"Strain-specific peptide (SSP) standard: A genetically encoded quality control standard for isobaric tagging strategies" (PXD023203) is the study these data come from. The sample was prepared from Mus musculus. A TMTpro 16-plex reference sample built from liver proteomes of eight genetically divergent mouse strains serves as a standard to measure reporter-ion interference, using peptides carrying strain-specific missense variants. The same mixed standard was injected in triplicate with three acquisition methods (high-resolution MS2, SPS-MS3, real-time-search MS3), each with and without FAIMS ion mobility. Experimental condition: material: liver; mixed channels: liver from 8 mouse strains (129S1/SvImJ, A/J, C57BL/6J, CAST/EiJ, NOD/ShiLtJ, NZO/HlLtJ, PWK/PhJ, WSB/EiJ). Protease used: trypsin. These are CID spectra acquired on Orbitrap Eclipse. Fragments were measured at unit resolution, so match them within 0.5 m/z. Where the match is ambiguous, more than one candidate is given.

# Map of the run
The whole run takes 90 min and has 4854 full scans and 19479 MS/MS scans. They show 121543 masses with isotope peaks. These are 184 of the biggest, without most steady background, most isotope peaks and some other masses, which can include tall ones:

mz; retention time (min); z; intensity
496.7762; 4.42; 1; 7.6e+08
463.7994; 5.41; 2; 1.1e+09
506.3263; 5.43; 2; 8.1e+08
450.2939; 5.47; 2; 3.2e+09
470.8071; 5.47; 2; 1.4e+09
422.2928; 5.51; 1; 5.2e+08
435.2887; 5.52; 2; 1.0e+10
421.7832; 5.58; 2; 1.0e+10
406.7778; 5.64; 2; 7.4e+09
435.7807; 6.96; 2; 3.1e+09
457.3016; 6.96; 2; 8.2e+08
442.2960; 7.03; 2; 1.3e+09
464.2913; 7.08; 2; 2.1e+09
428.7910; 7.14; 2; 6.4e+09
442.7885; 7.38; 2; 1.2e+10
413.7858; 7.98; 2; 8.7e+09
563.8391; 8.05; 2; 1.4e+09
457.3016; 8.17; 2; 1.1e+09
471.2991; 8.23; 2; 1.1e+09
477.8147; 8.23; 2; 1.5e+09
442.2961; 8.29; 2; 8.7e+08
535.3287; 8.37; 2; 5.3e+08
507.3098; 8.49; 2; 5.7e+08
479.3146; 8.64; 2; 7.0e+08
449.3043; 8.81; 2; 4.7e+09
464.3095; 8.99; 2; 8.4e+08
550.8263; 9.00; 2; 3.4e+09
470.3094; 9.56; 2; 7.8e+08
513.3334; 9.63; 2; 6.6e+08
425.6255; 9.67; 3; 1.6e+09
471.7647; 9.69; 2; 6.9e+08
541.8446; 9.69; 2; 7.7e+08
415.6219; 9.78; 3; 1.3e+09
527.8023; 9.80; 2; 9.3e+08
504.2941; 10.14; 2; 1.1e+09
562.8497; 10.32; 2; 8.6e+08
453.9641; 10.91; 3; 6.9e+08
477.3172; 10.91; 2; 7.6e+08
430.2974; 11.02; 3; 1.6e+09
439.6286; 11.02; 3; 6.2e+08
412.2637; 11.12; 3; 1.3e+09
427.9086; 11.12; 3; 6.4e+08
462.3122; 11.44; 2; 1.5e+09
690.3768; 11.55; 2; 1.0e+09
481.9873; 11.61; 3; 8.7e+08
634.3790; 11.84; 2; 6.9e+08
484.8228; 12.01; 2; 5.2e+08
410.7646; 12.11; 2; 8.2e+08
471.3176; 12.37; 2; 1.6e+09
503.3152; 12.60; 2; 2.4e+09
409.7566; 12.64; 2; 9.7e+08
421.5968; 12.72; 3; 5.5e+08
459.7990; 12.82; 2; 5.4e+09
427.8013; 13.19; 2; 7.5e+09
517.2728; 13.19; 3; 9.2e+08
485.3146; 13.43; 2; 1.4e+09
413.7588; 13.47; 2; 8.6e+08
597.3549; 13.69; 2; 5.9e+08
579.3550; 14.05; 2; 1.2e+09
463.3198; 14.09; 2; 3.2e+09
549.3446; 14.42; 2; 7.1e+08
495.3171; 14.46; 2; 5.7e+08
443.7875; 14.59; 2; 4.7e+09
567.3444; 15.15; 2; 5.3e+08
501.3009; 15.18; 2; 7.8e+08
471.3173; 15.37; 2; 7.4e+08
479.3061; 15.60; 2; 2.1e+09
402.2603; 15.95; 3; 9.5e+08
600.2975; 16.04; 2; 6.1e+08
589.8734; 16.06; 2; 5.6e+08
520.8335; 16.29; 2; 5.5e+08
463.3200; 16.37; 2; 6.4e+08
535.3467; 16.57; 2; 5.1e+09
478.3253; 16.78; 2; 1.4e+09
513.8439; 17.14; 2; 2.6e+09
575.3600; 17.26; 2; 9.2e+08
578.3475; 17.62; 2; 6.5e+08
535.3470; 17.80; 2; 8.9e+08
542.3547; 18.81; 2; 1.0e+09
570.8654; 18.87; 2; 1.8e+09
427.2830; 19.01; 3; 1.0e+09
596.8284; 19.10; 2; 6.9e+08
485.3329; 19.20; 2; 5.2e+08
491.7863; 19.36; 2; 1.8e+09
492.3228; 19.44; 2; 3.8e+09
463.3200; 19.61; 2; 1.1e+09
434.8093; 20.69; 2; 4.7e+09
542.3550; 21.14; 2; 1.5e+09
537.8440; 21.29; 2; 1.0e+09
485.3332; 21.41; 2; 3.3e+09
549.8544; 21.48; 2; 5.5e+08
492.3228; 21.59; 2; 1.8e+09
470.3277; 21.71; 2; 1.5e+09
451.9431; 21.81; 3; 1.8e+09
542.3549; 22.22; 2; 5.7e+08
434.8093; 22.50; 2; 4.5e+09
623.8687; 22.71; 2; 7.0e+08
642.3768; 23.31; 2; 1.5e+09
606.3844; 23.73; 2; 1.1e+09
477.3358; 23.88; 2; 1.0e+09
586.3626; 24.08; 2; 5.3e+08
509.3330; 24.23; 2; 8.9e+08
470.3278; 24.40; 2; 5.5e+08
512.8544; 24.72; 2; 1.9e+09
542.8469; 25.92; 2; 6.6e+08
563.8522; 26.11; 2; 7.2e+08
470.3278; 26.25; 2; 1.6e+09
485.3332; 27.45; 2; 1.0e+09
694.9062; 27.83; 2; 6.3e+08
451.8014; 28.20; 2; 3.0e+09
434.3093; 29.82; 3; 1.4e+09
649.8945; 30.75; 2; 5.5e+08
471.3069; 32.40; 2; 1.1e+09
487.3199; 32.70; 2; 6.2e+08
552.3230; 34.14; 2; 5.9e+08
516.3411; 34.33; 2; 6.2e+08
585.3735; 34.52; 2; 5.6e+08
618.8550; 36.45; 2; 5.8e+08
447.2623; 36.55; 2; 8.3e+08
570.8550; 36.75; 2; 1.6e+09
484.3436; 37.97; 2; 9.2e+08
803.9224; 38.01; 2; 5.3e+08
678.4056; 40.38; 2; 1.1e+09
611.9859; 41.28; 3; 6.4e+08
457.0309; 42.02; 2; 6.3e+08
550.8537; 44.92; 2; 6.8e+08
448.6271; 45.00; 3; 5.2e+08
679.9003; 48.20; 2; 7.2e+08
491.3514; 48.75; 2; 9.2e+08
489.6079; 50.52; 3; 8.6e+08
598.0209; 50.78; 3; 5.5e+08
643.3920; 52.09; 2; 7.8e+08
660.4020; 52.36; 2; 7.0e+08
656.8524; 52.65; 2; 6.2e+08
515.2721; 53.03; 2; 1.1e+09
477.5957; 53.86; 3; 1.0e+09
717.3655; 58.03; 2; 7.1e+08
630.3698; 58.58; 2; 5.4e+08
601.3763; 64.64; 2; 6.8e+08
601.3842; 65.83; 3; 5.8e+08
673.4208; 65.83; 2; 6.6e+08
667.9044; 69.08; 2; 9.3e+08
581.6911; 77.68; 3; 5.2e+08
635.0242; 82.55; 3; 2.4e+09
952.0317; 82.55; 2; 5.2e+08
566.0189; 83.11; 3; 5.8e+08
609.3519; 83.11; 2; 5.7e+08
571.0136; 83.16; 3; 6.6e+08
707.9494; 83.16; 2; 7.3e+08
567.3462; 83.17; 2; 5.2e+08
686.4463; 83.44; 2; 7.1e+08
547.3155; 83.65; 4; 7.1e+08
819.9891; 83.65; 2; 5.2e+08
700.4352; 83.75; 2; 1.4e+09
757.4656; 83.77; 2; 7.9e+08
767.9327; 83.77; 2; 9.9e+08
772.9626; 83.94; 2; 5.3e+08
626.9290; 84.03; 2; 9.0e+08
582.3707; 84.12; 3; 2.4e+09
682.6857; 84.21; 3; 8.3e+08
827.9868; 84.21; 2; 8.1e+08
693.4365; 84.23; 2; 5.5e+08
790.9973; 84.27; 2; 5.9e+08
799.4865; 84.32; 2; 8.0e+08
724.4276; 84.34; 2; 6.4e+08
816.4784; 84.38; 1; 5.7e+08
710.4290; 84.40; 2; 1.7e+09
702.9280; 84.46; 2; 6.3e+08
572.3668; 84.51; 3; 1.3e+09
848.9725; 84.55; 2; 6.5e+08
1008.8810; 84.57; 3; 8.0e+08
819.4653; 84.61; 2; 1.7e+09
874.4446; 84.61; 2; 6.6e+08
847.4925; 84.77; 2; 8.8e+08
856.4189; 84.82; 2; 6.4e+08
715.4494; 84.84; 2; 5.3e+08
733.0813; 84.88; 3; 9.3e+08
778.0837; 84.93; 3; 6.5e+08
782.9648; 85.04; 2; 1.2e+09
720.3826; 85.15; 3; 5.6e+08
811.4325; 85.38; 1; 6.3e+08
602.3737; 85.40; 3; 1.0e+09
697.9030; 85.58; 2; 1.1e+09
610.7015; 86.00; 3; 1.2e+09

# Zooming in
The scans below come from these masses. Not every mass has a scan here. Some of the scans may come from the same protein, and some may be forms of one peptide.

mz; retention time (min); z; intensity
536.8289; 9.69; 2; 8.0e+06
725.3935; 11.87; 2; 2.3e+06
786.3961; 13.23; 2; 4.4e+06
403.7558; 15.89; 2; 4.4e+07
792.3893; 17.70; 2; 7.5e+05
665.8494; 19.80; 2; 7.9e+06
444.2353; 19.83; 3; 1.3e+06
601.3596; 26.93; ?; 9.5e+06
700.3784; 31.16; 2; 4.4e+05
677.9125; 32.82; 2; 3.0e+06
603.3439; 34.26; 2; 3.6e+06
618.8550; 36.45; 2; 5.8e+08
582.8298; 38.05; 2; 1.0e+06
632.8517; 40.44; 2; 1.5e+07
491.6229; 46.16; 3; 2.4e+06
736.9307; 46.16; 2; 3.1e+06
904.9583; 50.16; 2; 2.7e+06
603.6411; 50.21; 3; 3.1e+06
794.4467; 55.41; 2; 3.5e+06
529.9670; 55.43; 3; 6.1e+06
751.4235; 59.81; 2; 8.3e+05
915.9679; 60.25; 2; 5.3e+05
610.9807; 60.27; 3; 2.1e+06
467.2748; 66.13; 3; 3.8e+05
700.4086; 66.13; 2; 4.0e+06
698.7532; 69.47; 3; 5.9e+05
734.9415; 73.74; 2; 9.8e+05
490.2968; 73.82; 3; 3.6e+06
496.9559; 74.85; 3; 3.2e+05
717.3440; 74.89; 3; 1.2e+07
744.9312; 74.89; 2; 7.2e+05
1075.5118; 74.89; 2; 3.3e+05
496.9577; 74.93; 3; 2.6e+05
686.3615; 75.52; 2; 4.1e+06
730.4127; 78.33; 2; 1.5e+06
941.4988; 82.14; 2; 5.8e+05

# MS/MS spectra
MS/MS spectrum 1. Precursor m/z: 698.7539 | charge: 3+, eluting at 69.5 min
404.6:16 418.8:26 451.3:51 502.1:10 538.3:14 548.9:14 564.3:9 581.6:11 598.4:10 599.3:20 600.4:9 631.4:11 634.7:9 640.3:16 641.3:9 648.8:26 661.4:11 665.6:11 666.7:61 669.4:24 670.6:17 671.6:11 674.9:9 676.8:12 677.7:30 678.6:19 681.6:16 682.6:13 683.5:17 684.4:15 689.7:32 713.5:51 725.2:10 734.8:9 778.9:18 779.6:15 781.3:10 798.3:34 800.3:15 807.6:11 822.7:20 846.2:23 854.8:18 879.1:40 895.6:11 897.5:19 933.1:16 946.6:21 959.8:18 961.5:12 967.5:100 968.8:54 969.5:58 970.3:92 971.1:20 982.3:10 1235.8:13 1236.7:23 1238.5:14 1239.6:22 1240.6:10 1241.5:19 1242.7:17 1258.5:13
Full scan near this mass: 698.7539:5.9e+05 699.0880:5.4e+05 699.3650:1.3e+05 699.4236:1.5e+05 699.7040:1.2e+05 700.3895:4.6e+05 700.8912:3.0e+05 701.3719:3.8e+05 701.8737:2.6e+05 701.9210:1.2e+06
Likeliest peptide: (tmtpro)-VK(tmtpro)PYTVEMSK(tmtpro)
ID confidence: very high
Identified fragments:
| m/z | ion |
|---|---|
| 418.8 | b_2 2+ |
| 451.3 | y_1 |
| 538.3 | y_2 |
| 548.9 | b_4 2+ |
| 581.6 | y_7 2+ |
| 599.3 | b_5 2+ |
| 648.8 | b_6 2+ |
| 669.4 | y_3 |
| 713.5 | b_7 2+ |
| 778.9 | b_8 2+ |
| 798.3 | y_4 |
| 822.7 | b_9 2+ |
| 846.2 | y_9 2+ |
| 897.5 | y_5 |
| 1258.5 | y_8 |

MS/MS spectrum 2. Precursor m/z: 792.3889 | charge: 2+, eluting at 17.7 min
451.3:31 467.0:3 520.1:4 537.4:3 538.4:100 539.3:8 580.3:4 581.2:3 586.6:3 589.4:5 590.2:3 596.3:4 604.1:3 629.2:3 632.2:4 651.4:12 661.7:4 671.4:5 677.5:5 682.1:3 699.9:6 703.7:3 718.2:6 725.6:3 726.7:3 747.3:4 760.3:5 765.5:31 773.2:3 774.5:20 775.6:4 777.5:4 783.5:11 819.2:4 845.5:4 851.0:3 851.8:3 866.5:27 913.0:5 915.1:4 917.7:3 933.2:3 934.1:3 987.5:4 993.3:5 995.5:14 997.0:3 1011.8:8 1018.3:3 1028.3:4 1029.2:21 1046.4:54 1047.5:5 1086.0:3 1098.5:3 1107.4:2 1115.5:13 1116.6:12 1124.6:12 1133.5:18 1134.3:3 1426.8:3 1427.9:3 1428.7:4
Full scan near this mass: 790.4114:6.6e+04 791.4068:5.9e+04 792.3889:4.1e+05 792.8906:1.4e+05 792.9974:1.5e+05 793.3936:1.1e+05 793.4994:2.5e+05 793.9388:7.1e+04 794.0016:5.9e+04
Likeliest peptide: DGASEEETNLSK(tmtpro)
ID confidence: very high
Identified fragments:
| m/z | ion |
|---|---|
| 451.3 | y_1 |
| 538.4 | y_2 |
| 539.3 | y_2 isotope |
| 589.4 | b_6 |
| 651.4 | y_3 |
| 718.2 | b_7 |
| 765.5 | y_4 |
| 783.5 | precursor-H2O 2+ |
| 819.2 | b_8 |
| 866.5 | y_5 |
| 995.5 | y_6 |
| 1028.3 | b_10-H2O |
| 1046.4 | b_10 |
| 1047.5 | b_10 isotope |
| 1115.5 | b_11-H2O |
| 1116.6 | b_11-H2O isotope |
| 1124.6 | y_7 |
| 1133.5 | b_11 |

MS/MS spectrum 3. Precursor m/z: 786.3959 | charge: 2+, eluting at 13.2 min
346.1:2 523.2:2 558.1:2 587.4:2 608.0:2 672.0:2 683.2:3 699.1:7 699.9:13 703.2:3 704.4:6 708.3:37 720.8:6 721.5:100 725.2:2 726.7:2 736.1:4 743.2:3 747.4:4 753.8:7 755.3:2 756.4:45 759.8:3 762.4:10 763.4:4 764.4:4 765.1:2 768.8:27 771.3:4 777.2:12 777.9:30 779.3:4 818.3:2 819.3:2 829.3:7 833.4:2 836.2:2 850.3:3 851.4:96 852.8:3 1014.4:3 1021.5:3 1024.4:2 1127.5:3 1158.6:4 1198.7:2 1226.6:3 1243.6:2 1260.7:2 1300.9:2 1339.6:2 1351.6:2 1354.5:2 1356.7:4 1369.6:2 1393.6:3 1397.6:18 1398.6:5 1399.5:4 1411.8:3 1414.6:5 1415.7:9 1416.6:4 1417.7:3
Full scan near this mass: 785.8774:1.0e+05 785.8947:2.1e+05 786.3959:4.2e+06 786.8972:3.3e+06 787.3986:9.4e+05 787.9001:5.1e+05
Likeliest peptide: not identified

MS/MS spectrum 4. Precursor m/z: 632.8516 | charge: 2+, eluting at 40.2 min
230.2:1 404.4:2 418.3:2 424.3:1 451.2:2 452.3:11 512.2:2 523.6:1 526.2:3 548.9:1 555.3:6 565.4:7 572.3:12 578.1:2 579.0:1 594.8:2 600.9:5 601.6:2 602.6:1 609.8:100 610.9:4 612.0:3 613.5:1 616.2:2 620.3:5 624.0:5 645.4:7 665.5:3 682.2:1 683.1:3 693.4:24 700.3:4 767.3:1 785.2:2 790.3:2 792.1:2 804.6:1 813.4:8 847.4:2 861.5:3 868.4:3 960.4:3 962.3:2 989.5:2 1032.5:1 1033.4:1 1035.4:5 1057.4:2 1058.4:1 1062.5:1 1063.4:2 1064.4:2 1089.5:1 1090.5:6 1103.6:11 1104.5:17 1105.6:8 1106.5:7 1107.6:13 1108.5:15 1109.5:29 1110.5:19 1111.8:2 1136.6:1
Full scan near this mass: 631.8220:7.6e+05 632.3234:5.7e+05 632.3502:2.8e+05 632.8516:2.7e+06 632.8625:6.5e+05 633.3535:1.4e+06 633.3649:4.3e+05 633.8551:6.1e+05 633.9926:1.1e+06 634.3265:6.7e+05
Likeliest peptide: (tmtpro)-FLQPGS(fo)QR
ID confidence: high
Identified fragments:
| m/z | ion |
|---|---|
| 452.3 | b_1 |
| 555.3 | y_5-NH3 |
| 565.4 | b_2 |
| 572.3 | y_5 |
| 624.0 | precursor-H2O 2+ |
| 665.5 | a_3 |
| 693.4 | b_3 |
| 700.3 | y_6 |
| 790.3 | b_4 |
| 813.4 | y_7 |
| 1090.5 | b_7 |

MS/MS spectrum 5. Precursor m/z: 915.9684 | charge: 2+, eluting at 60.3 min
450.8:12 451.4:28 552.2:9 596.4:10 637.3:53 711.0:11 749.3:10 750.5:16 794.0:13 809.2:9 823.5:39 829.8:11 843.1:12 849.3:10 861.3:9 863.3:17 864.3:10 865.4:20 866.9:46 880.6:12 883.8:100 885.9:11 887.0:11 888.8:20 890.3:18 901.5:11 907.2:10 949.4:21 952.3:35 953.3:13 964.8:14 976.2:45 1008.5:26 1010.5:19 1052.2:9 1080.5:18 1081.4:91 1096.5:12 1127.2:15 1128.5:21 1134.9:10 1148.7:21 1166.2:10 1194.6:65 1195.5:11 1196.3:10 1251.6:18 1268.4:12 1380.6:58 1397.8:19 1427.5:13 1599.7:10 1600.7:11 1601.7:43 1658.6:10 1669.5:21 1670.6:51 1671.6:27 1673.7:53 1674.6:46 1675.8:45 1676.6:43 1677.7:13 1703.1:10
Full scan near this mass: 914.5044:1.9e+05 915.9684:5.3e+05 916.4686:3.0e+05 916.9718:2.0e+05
Likeliest peptide: (tmtpro)-EEMEEELGEK(tmtpro)
ID confidence: very high
Identified fragments:
| m/z | ion |
|---|---|
| 451.4 | y_1 |
| 637.3 | y_3 |
| 750.5 | y_4 |
| 823.5 | b_4 |
| 907.2 | precursor-H2O 2+ |
| 952.3 | b_5 |
| 953.3 | b_5 isotope |
| 1008.5 | y_6 |
| 1081.4 | b_6 |
| 1194.6 | b_7 |
| 1195.5 | b_7 isotope |
| 1251.6 | b_8 |
| 1380.6 | b_9 |
| 1397.8 | y_9 |

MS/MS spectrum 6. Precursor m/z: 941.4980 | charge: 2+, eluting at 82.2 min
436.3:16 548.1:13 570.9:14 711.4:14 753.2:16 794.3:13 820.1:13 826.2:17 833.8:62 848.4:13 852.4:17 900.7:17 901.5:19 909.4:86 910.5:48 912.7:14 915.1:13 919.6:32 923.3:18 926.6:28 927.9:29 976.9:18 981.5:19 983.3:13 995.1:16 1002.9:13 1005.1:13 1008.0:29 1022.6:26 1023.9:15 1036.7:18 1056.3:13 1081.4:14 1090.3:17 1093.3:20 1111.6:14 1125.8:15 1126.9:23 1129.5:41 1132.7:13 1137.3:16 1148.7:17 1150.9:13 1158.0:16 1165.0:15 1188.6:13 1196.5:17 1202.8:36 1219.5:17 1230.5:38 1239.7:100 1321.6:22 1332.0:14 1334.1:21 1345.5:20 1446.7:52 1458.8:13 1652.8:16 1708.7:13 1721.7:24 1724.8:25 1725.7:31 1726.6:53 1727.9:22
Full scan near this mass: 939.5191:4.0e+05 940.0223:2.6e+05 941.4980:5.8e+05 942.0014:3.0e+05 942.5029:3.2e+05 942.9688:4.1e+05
Likeliest peptide: (tmtpro)-MTSEVETNIVAVER
ID confidence: high
Identified fragments:
| m/z | ion |
|---|---|
| 436.3 | b_1 |
| 852.4 | b_5 |
| 901.5 | y_8 |
| 981.5 | b_6 |
| 1129.5 | y_10 |
| 1196.5 | b_8 |
| 1345.5 | y_12 |
| 1446.7 | y_13 |

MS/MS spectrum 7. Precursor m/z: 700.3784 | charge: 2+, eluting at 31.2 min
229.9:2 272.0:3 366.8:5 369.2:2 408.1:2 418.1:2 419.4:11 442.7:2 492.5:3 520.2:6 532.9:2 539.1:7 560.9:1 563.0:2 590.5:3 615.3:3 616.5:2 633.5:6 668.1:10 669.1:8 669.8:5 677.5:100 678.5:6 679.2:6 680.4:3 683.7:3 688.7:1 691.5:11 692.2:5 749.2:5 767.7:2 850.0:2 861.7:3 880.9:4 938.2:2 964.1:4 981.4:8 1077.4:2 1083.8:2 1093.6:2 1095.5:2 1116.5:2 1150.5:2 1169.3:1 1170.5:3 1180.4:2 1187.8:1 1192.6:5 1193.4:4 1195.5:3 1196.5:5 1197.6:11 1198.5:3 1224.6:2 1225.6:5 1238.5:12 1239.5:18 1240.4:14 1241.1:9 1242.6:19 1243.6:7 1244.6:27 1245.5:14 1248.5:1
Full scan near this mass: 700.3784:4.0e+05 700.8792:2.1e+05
Likeliest peptide: (tmtpro)-NTIVT(fo)SYNR
ID confidence: high
Identified fragments:
| m/z | ion |
|---|---|
| 272.0 | y_2-NH3 |
| 419.4 | b_1 |
| 520.2 | b_2 |
| 539.1 | y_4 |
| 615.3 | b_3-H2O |
| 633.5 | b_3 |
| 668.1 | y_5 |
| 691.5 | precursor-H2O 2+ |
| 749.2 | y_6-H2O |
| 981.4 | y_8 |
| 1197.6 | a_8 |
| 1225.6 | b_8 |

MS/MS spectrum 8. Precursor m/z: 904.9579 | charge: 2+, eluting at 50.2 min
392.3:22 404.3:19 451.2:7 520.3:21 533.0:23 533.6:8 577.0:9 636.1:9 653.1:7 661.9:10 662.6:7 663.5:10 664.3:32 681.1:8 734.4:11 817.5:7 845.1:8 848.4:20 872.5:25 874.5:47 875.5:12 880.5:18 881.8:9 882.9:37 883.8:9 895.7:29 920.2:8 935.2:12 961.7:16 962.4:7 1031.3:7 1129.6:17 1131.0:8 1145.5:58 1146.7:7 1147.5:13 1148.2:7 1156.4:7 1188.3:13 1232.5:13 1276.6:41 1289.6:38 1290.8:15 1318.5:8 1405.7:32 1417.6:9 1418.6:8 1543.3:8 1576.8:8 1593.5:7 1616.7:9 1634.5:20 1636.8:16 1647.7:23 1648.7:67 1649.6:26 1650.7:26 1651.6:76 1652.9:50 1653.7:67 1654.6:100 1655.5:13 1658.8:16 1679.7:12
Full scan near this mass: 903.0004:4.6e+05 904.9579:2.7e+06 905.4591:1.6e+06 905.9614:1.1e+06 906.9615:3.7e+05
Likeliest peptide: (tmtpro)-SQGSPLSWEETQR
ID confidence: very high
Identified fragments:
| m/z | ion |
|---|---|
| 392.3 | b_1 |
| 404.3 | y_3 |
| 520.3 | b_2 |
| 664.3 | b_4 |
| 848.4 | y_6 |
| 874.5 | b_6 |
| 875.5 | b_6 isotope |
| 1129.6 | b_8-H2O |
| 1145.5 | y_9 |
| 1146.7 | y_9 isotope |
| 1147.5 | b_8 |
| 1232.5 | y_10 |
| 1276.6 | b_9 |
| 1289.6 | y_11 |
| 1405.7 | b_10 |
| 1417.6 | y_12 |
| 1418.6 | y_12 isotope |
| 1616.7 | b_12-H2O |

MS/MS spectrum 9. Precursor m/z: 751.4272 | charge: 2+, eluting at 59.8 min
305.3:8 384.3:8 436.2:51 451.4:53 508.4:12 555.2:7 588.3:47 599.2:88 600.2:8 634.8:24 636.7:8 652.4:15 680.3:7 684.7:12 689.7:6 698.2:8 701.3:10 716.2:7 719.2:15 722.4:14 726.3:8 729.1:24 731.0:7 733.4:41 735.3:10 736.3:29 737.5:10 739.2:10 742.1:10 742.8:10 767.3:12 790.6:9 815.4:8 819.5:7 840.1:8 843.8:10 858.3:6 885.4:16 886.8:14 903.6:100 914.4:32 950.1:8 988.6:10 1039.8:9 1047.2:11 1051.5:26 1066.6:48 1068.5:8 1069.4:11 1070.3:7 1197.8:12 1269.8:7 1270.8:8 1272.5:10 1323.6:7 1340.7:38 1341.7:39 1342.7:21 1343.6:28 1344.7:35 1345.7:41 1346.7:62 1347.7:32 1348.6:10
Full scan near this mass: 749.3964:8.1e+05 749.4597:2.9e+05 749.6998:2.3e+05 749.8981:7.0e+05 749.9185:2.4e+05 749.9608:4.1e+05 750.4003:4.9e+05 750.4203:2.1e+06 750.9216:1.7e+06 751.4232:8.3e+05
Likeliest peptide: (tmtpro)-MYPAFHK(tmtpro)
ID confidence: very high
Identified fragments:
| m/z | ion |
|---|---|
| 436.2 | b_1 |
| 451.4 | y_1 |
| 588.3 | y_2 |
| 599.2 | b_2 |
| 600.2 | b_2 isotope |
| 767.3 | b_4 |
| 903.6 | y_5 |
| 914.4 | b_5 |
| 1051.5 | b_6 |
| 1066.6 | y_6 |

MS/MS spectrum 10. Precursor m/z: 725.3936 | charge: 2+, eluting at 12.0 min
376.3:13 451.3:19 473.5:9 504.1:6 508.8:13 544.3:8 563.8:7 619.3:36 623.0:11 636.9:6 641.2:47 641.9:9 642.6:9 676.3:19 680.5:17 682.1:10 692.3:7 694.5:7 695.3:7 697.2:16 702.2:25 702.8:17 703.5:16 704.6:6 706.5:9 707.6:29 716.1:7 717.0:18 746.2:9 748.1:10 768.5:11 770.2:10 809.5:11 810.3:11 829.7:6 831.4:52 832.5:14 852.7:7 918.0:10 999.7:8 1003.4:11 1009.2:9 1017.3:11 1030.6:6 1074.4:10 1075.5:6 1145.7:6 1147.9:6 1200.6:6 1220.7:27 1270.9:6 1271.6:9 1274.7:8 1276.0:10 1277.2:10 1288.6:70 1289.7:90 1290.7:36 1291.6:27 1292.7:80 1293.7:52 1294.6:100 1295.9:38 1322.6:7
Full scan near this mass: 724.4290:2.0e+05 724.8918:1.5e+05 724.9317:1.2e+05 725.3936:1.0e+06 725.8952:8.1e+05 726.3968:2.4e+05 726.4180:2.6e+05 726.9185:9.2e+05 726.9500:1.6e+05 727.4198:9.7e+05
Likeliest peptide: (tmtpro)-AAGDETGAK(tmtpro) with a sodium ion in place of a proton (+21.982 Da); the site is not settled
ID confidence: low
Identified fragments:
| m/z | ion |
|---|---|
| 376.3 | b_1 |
| 451.3 | y_1 |
| 619.3 | b_4 |
| 680.5 | y_4 |
| 770.2 | b_5 |
| 831.4 | y_5 |
| 832.5 | y_5 isotope |
| 1003.4 | y_7 |
| 1074.4 | y_8 |
| 1075.5 | y_8 isotope |

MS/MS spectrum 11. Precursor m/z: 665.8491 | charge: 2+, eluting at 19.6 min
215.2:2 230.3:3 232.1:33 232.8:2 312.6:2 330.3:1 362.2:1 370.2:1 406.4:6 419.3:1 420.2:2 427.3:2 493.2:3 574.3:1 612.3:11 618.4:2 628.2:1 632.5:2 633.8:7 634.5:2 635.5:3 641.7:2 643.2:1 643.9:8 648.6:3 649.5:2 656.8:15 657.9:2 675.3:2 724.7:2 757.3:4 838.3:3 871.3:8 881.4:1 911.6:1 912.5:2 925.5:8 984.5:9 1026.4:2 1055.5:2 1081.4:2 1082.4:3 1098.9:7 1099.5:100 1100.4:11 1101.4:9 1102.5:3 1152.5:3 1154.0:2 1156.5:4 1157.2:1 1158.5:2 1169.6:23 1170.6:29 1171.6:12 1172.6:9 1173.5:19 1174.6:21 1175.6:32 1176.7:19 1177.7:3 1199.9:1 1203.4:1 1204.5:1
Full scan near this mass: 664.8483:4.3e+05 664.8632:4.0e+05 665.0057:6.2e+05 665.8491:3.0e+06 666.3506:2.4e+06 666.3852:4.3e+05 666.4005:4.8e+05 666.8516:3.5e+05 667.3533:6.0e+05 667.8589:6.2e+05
Likeliest peptide: (tmtpro)-TSYTNLDGR
ID confidence: very high
Identified fragments:
| m/z | ion |
|---|---|
| 232.1 | y_2 |
| 406.4 | b_1 |
| 493.2 | b_2 |
| 656.8 | precursor-H2O 2+ |
| 757.3 | b_4 |
| 838.3 | y_7 |
| 871.3 | b_5 |
| 925.5 | y_8 |
| 984.5 | b_6 |
| 1082.4 | b_7-NH3 |
| 1099.5 | b_7 |
| 1100.4 | b_7 isotope |
| 1156.5 | b_8 |

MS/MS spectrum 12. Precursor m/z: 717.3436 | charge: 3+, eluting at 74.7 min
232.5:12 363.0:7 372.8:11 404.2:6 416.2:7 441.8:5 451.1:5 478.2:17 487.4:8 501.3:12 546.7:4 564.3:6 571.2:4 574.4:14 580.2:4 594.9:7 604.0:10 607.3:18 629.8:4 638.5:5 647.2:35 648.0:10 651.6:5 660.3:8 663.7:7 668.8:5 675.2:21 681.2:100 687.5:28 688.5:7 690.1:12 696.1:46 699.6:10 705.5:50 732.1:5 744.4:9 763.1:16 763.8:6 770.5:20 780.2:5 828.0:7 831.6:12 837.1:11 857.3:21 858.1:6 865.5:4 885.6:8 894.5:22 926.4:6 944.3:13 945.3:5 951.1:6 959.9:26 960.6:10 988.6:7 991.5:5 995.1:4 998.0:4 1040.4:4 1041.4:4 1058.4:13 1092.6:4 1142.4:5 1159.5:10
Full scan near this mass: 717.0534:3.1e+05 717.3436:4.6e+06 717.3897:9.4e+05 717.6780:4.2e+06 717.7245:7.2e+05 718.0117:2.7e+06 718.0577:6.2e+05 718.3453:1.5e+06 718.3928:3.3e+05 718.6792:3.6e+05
Likeliest peptide: (tmtpro)-VGLIGSC(cam)TNSSYEDMGR
ID confidence: very high
Identified fragments:
| m/z | ion |
|---|---|
| 372.8 | b_5 2+ |
| 404.2 | b_1 |
| 478.2 | y_4 |
| 574.4 | b_3 |
| 580.2 | y_10 2+ |
| 594.9 | b_9-H2O 2+ |
| 604.0 | b_9 2+ |
| 607.3 | y_5 |
| 647.2 | b_10 2+ |
| 660.3 | y_11 2+ |
| 687.5 | b_4 |
| 688.5 | b_4 isotope |
| 744.4 | b_5 |
| 770.5 | y_6 |
| 828.0 | b_13-H2O 2+ |
| 831.6 | b_6 |
| 837.1 | b_13 2+ |
| 857.3 | y_7 |
| 858.1 | y_7 isotope |
| 894.5 | b_14 2+ |
| 926.4 | y_8-H2O |
| 944.3 | y_8 |
| 945.3 | y_8 isotope |
| 951.1 | b_15-H2O 2+ |
| 959.9 | b_15 2+ |
| 988.6 | b_16 2+ |
| 991.5 | b_7 |
| 1040.4 | y_9-H2O |
| 1058.4 | y_9 |
| 1092.6 | b_8 |
| 1159.5 | y_10 |

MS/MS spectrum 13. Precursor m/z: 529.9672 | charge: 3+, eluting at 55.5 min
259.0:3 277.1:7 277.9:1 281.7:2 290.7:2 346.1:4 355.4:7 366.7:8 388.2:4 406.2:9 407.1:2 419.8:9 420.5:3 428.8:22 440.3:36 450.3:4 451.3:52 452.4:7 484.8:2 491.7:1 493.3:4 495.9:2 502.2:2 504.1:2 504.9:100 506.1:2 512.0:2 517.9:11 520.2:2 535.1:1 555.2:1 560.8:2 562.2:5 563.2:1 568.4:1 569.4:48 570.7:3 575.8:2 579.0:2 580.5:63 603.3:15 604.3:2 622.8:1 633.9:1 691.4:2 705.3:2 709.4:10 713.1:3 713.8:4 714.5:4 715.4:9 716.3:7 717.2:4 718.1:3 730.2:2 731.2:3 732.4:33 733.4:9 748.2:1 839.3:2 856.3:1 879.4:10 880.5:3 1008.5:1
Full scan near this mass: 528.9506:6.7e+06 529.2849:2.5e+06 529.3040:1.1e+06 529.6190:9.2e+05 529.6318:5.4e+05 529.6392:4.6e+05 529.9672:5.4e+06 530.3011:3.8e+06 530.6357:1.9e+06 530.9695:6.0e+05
Likeliest peptide: (tmtpro)-AAGVEFEEK(tmtpro)
ID confidence: very high
Identified fragments:
| m/z | ion |
|---|---|
| 355.4 | y_3 2+ |
| 366.7 | b_5 2+ |
| 419.8 | y_4-H2O 2+ |
| 428.8 | y_4 2+ |
| 440.3 | b_6 2+ |
| 451.3 | y_1 |
| 452.4 | y_1 isotope |
| 493.3 | y_5 2+ |
| 504.9 | b_7 2+ |
| 569.4 | b_8 2+ |
| 580.5 | y_2 |
| 603.3 | b_4 |
| 604.3 | b_4 isotope |
| 691.4 | y_3-H2O |
| 709.4 | y_3 |
| 732.4 | b_5 |
| 733.4 | b_5 isotope |
| 879.4 | b_6 |
| 880.5 | b_6 isotope |
| 1008.5 | b_7 |

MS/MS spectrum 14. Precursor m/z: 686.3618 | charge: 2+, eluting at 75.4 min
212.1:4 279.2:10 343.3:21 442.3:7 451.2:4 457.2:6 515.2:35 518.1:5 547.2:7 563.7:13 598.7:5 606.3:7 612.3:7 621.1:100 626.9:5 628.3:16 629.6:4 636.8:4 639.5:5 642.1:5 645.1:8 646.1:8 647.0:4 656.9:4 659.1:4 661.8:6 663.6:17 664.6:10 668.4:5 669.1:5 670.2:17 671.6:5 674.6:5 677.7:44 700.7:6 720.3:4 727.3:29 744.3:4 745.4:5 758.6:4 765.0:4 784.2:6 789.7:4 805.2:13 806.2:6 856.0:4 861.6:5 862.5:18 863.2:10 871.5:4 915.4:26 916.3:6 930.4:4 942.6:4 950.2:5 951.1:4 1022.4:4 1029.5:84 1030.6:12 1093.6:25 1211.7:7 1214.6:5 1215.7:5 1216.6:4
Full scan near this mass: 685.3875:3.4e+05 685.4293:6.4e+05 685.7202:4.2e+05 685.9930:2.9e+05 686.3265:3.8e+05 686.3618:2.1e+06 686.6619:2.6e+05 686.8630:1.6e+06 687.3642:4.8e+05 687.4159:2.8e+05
Likeliest peptide: (tmtpro)-HWVGMNPNL
ID confidence: very high
Identified fragments:
| m/z | ion |
|---|---|
| 343.3 | y_3 |
| 442.3 | b_1 |
| 457.2 | y_4 |
| 515.2 | b_6 2+ |
| 563.7 | b_7 2+ |
| 621.1 | b_8 2+ |
| 628.3 | b_2 |
| 645.1 | y_6 |
| 677.7 | precursor-H2O 2+ |
| 727.3 | b_3 |
| 744.3 | y_7 |
| 915.4 | b_5 |
| 916.3 | b_5 isotope |
| 930.4 | y_8 |
| 1029.5 | b_6 |
| 1030.6 | b_6 isotope |

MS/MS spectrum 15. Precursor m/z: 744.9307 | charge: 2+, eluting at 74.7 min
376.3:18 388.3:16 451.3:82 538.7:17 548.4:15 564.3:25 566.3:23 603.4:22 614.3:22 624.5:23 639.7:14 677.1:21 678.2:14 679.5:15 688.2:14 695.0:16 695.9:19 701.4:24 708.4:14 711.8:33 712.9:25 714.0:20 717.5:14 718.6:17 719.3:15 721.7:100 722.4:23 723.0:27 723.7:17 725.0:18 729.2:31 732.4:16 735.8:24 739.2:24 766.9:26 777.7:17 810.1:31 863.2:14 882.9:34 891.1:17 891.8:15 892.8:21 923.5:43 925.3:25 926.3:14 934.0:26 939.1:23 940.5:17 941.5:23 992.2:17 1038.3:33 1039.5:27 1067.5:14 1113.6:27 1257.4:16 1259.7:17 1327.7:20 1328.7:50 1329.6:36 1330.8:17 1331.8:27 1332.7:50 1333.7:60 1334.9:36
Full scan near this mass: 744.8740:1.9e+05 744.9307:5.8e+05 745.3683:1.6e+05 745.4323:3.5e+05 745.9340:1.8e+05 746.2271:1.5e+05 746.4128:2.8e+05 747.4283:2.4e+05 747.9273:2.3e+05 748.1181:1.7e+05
Likeliest peptide: (tmtpro)-ATFDAIS(fo)K(tmtpro)
ID confidence: high
Identified fragments:
| m/z | ion |
|---|---|
| 376.3 | b_1 |
| 451.3 | y_1 |
| 566.3 | y_2 |
| 624.5 | b_3 |
| 679.5 | y_3 |
| 735.8 | precursor-H2O 2+ |
| 739.2 | b_4 |
| 923.5 | b_6 |
| 1038.3 | b_7 |
| 1039.5 | b_7 isotope |
| 1113.6 | y_7 |

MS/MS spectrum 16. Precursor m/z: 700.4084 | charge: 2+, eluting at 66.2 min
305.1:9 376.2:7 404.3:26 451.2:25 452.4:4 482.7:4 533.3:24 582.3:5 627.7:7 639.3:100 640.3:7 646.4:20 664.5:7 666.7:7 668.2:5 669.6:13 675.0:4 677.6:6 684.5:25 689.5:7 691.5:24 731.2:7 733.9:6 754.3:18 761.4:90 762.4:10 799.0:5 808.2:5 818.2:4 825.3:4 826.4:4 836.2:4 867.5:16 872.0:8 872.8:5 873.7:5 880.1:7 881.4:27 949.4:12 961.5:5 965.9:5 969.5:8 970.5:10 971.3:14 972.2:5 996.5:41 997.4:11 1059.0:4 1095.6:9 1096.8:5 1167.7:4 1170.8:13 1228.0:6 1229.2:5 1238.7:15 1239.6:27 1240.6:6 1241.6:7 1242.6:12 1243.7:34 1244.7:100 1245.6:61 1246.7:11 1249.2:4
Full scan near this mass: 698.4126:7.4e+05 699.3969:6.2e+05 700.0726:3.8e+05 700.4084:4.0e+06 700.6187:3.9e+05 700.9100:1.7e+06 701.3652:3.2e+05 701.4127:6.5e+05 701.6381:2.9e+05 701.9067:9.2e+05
Likeliest peptide: (tmtpro)-VEIDGMK(tmtpro)
ID confidence: very high
Identified fragments:
| m/z | ion |
|---|---|
| 376.2 | a_1 |
| 404.3 | b_1 |
| 451.2 | y_1 |
| 452.4 | y_1 isotope |
| 533.3 | b_2 |
| 582.3 | y_2 |
| 639.3 | y_3 |
| 640.3 | y_3 isotope |
| 646.4 | b_3 |
| 691.5 | precursor-H2O 2+ |
| 754.3 | y_4 |
| 761.4 | b_4 |
| 762.4 | b_4 isotope |
| 867.5 | y_5 |
| 949.4 | b_6 |
| 996.5 | y_6 |
| 997.4 | y_6 isotope |

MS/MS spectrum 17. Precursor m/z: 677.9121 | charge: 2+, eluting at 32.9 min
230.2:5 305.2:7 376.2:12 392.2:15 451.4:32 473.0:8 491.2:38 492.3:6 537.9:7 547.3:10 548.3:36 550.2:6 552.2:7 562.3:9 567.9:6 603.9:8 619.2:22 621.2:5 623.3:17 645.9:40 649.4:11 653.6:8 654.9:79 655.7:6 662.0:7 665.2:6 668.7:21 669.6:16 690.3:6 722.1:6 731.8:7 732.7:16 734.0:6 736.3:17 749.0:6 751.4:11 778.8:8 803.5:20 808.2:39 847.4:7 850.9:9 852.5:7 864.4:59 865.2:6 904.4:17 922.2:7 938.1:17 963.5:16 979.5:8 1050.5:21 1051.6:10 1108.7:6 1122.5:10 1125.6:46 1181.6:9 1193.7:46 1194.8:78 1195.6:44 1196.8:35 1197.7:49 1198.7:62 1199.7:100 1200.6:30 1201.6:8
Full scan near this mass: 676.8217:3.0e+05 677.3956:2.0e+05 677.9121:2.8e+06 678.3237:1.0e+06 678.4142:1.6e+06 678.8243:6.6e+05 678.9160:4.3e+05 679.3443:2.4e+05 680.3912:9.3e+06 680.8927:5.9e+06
Likeliest peptide: (tmtpro)-ADLQATK(tmtpro)
ID confidence: very high
Identified fragments:
| m/z | ion |
|---|---|
| 376.2 | b_1 |
| 451.4 | y_1 |
| 473.0 | b_2-H2O |
| 491.2 | b_2 |
| 492.3 | b_2 isotope |
| 552.2 | y_2 |
| 623.3 | y_3 |
| 668.7 | precursor-H2O 2+ |
| 751.4 | y_4 |
| 803.5 | b_5 |
| 847.4 | y_5-NH3 |
| 864.4 | y_5 |
| 865.2 | y_5 isotope |
| 904.4 | b_6 |
| 979.5 | y_6 |

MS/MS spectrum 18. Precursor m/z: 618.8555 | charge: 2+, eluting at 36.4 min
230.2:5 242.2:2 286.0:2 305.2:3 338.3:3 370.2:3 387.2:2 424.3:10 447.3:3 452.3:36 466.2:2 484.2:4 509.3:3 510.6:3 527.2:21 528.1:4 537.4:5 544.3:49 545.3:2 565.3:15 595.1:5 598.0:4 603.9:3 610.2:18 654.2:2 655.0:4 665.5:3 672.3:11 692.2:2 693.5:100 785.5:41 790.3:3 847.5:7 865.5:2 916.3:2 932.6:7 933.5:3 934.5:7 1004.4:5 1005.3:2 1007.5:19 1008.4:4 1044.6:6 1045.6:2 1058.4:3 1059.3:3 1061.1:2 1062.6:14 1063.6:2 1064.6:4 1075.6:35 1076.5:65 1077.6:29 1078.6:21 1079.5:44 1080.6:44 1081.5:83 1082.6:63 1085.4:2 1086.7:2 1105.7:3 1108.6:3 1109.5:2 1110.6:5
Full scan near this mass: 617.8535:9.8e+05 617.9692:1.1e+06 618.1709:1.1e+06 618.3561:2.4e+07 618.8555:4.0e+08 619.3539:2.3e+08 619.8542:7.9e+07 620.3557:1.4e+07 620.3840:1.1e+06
Compared with scan 4, this peptide measures about 27.99 Da lighter. Shared peaks include that scan's b_1, b_2, b_3 and b_4. Shifted by that mass: scan 4's b_7 to 1062.6, y_5 to 544.3, y_6 to 672.3, y_7 to 785.5.
Likeliest peptide: (tmtpro)-FLQPGSQR
ID confidence: very high
Identified fragments:
| m/z | ion |
|---|---|
| 424.3 | a_1 |
| 447.3 | y_4 |
| 452.3 | b_1 |
| 527.2 | y_5-NH3 |
| 528.1 | y_5-NH3 isotope |
| 537.4 | a_2 |
| 544.3 | y_5 |
| 545.3 | y_5 isotope |
| 565.3 | b_2 |
| 610.2 | precursor-H2O 2+ |
| 665.5 | a_3 |
| 672.3 | y_6 |
| 693.5 | b_3 |
| 785.5 | y_7 |
| 790.3 | b_4 |
| 847.5 | b_5 |
| 934.5 | b_6 |
| 1044.6 | b_7-H2O |
| 1062.6 | b_7 |
| 1063.6 | b_7 isotope |

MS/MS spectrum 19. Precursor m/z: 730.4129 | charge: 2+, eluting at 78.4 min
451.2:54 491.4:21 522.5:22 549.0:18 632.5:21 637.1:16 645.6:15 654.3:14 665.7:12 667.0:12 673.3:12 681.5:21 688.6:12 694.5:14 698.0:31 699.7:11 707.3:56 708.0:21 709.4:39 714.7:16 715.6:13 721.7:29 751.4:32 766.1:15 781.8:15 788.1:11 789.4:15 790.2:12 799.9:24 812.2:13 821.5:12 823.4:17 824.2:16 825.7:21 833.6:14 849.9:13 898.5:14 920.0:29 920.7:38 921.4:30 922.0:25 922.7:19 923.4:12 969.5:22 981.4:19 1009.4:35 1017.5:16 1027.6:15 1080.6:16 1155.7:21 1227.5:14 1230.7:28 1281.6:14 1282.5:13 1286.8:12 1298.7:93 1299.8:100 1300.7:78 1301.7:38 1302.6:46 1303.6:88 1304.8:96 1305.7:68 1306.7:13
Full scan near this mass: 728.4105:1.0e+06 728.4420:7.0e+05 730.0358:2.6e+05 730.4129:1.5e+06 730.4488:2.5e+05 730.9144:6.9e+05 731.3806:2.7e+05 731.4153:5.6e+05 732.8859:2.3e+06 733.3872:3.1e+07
Likeliest peptide: (tmtpro)-GT(fo)AFGGWK(tmtpro)
ID confidence: low
Identified fragments:
| m/z | ion |
|---|---|
| 451.2 | y_1 |
| 694.5 | y_3 |
| 709.4 | b_4 |
| 751.4 | y_4 |
| 823.4 | b_6 |
| 898.5 | y_5 |
| 969.5 | y_6 |
| 981.4 | a_7 |
| 1009.4 | b_7 |
| 1080.6 | y_7-H2O |

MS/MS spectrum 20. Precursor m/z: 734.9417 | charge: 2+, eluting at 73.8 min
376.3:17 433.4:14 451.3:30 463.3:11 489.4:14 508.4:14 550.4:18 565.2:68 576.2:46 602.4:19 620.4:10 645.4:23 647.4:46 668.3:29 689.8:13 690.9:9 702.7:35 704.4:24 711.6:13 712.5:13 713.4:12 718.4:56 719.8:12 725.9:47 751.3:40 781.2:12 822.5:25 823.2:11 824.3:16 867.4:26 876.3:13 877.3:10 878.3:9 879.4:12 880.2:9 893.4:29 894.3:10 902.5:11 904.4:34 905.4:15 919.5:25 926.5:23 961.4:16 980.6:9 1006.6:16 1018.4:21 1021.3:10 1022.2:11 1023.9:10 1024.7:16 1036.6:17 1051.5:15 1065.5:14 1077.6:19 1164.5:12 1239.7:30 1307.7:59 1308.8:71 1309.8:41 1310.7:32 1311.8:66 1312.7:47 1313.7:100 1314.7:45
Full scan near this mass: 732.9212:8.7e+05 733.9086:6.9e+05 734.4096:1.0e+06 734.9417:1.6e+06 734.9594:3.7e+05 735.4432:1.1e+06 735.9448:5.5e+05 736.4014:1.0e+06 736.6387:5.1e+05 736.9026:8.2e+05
Likeliest peptide: (tmtpro)-SALAAWGGK(tmtpro)
ID confidence: very high
Identified fragments:
| m/z | ion |
|---|---|
| 376.3 | y_4 2+ |
| 451.3 | y_1 |
| 463.3 | b_2 |
| 508.4 | y_2 |
| 565.2 | y_3 |
| 576.2 | b_3 |
| 647.4 | b_4 |
| 718.4 | b_5 |
| 725.9 | precursor-H2O 2+ |
| 751.3 | y_4 |
| 822.5 | y_5 |
| 893.4 | y_6 |
| 894.3 | y_6 isotope |
| 904.4 | b_6 |
| 905.4 | b_6 isotope |
| 961.4 | b_7 |
| 1006.6 | y_7 |
| 1018.4 | b_8 |
| 1077.6 | y_8 |

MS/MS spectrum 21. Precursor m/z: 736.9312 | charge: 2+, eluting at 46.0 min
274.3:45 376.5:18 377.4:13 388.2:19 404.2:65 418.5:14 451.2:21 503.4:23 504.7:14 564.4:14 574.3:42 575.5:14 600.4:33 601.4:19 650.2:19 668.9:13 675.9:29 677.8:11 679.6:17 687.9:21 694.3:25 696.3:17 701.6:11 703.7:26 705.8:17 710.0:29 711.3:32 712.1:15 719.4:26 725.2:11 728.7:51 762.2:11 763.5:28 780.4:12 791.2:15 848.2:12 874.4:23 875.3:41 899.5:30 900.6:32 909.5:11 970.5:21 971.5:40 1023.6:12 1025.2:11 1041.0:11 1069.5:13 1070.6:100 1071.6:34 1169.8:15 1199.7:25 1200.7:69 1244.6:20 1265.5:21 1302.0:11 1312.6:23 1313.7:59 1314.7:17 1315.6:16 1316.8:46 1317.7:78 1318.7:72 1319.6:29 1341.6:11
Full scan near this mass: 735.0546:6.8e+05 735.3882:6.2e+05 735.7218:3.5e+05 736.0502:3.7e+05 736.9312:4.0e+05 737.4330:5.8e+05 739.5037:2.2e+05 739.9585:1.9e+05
Likeliest peptide: (tmtpro)-VVAHYPVEVR
ID confidence: very high
Identified fragments:
| m/z | ion |
|---|---|
| 274.3 | y_2 |
| 404.2 | b_1 |
| 503.4 | b_2 |
| 574.3 | b_3 |
| 600.4 | b_8 2+ |
| 711.3 | b_4 |
| 728.7 | precursor-NH3 2+ |
| 762.2 | y_6 |
| 874.4 | b_5 |
| 899.5 | y_7 |
| 970.5 | y_8 |
| 971.5 | b_6 |
| 1069.5 | y_9 |
| 1070.6 | b_7 |
| 1071.6 | b_7 isotope |
| 1199.7 | b_8 |

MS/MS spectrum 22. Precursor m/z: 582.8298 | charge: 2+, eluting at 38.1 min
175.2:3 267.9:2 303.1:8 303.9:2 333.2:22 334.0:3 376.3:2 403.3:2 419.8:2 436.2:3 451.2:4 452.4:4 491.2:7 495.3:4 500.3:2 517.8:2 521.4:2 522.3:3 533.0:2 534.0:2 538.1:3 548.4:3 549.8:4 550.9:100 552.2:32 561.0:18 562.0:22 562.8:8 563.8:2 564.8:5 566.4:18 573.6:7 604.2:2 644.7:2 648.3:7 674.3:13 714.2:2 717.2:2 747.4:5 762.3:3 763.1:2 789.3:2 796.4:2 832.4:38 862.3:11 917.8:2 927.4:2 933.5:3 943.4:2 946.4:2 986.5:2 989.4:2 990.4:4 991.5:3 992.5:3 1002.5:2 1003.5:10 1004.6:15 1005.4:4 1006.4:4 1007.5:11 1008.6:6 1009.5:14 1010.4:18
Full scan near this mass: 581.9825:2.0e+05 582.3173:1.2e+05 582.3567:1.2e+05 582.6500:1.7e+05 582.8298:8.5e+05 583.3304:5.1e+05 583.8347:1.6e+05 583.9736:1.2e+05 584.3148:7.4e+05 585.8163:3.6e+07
Likeliest peptide: (tmtpro)-ADLIDTGR
ID confidence: very high
Identified fragments:
| m/z | ion |
|---|---|
| 175.2 | y_1 |
| 333.2 | y_3 |
| 376.3 | b_1 |
| 491.2 | b_2 |
| 674.3 | y_6 |
| 832.4 | b_5 |
| 933.5 | b_6 |
| 990.4 | b_7 |

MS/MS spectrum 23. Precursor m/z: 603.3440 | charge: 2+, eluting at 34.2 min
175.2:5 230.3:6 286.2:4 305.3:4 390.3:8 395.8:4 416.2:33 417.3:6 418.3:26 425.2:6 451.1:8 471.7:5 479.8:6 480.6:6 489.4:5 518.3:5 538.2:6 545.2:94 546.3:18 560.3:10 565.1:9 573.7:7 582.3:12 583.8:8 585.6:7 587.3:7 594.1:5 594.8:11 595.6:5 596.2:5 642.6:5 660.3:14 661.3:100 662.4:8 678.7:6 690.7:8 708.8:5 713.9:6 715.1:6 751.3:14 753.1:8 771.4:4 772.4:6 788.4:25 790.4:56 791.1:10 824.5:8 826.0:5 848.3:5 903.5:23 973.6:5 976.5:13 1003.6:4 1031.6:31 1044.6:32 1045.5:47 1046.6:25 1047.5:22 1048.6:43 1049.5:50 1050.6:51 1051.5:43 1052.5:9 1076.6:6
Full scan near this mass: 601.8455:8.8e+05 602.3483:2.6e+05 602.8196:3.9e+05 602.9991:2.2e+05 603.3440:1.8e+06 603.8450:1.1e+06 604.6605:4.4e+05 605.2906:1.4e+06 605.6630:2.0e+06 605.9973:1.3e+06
Likeliest peptide: (tmtpro)-LQDELQR
ID confidence: very high
Identified fragments:
| m/z | ion |
|---|---|
| 175.2 | y_1 |
| 390.3 | a_1 |
| 416.2 | y_3 |
| 417.3 | y_3 isotope |
| 418.3 | b_1 |
| 518.3 | a_2 |
| 545.2 | y_4 |
| 546.3 | b_2 |
| 660.3 | y_5 |
| 661.3 | b_3 |
| 662.4 | b_3 isotope |
| 772.4 | b_4-H2O |
| 788.4 | y_6 |
| 790.4 | b_4 |
| 903.5 | b_5 |
| 1003.6 | a_6 |
| 1031.6 | b_6 |

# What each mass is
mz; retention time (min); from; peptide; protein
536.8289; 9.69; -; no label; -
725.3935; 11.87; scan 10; (tmtpro)-AAGDETGAK(tmtpro) with a sodium ion in place of a proton (+21.982 Da); the site is not settled (only a guess); Rps3a, if the peptide is right
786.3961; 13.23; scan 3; no label; -
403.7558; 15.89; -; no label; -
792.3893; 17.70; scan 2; DGASEEETNLSK(tmtpro); Ces1d
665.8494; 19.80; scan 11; (tmtpro)-TSYTNLDGR; Urah
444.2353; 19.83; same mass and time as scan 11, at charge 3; (tmtpro)-TSYTNLDGR; Urah
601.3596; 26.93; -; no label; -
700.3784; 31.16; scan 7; (tmtpro)-NTIVT(fo)SYNR; Aco2
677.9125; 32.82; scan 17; (tmtpro)-ADLQATK(tmtpro); Clec4f
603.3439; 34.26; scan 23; (tmtpro)-LQDELQR; Cgn
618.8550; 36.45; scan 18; (tmtpro)-FLQPGSQR; Gsta3 (or a close relative)
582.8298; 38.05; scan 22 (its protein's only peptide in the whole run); (tmtpro)-ADLIDTGR; Msr1 (rests on one peptide)
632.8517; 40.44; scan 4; (tmtpro)-FLQPGS(fo)QR; Gsta3 (or a close relative)
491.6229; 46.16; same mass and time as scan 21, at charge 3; (tmtpro)-VVAHYPVEVR; Gulo
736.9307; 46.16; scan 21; (tmtpro)-VVAHYPVEVR; Gulo
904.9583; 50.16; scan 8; (tmtpro)-SQGSPLSWEETQR; Gclc
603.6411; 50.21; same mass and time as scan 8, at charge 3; (tmtpro)-SQGSPLSWEETQR; Gclc
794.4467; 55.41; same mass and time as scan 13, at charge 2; (tmtpro)-AAGVEFEEK(tmtpro); Gsta3 (or a close relative)
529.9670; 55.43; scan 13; (tmtpro)-AAGVEFEEK(tmtpro); Gsta3 (or a close relative)
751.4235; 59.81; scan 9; (tmtpro)-MYPAFHK(tmtpro); Gulo
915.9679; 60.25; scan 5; (tmtpro)-EEMEEELGEK(tmtpro); Cgn
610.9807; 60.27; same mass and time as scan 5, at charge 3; (tmtpro)-EEMEEELGEK(tmtpro); Cgn
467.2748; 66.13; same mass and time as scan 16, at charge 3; (tmtpro)-VEIDGMK(tmtpro); Gsta3 (or a close relative)
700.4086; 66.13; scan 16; (tmtpro)-VEIDGMK(tmtpro); Gsta3 (or a close relative)
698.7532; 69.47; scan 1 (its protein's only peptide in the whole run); (tmtpro)-VK(tmtpro)PYTVEMSK(tmtpro); Commd8 (rests on one peptide)
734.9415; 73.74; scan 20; (tmtpro)-SALAAWGGK(tmtpro); Aldob
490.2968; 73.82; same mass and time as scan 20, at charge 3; (tmtpro)-SALAAWGGK(tmtpro); Aldob
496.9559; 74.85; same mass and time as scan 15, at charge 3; (tmtpro)-ATFDAIS(fo)K(tmtpro); Rps2
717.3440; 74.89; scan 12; (tmtpro)-VGLIGSC(cam)TNSSYEDMGR; Aco2
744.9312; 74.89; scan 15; (tmtpro)-ATFDAIS(fo)K(tmtpro); Rps2
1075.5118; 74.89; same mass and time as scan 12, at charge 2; (tmtpro)-VGLIGSC(cam)TNSSYEDMGR; Aco2
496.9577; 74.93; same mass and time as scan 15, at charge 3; (tmtpro)-ATFDAIS(fo)K(tmtpro); Rps2
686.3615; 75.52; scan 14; (tmtpro)-HWVGMNPNL; Nudt12
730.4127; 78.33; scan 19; (tmtpro)-GT(fo)AFGGWK(tmtpro) (only a guess); Adh5, if the peptide is right
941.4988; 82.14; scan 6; (tmtpro)-MTSEVETNIVAVER; Abcc2

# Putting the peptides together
- Scans 4, 13, 16 and 18: 3 peptides of Glutathione S-transferase A3 (Gsta3, P30115). These scans cover residues 25-33, 58-64 and 197-204 of its 221 residues. Each could also come from a close relative.
- Scans 5 and 23: 2 peptides of Cingulin (Cgn, P59242). These scans cover residues 585-594 and 899-905 of its 1191 residues.
- Scans 7 and 12: 2 peptides of Aconitate hydratase, mitochondrial (Aco2, Q99KI0). These scans cover residues 379-395 and 466-474 of its 780 residues.
- Scans 9 and 21: 2 peptides of L-gulonolactone oxidase (Gulo, P58710). These scans cover residues 333-342 and 410-416 of its 440 residues.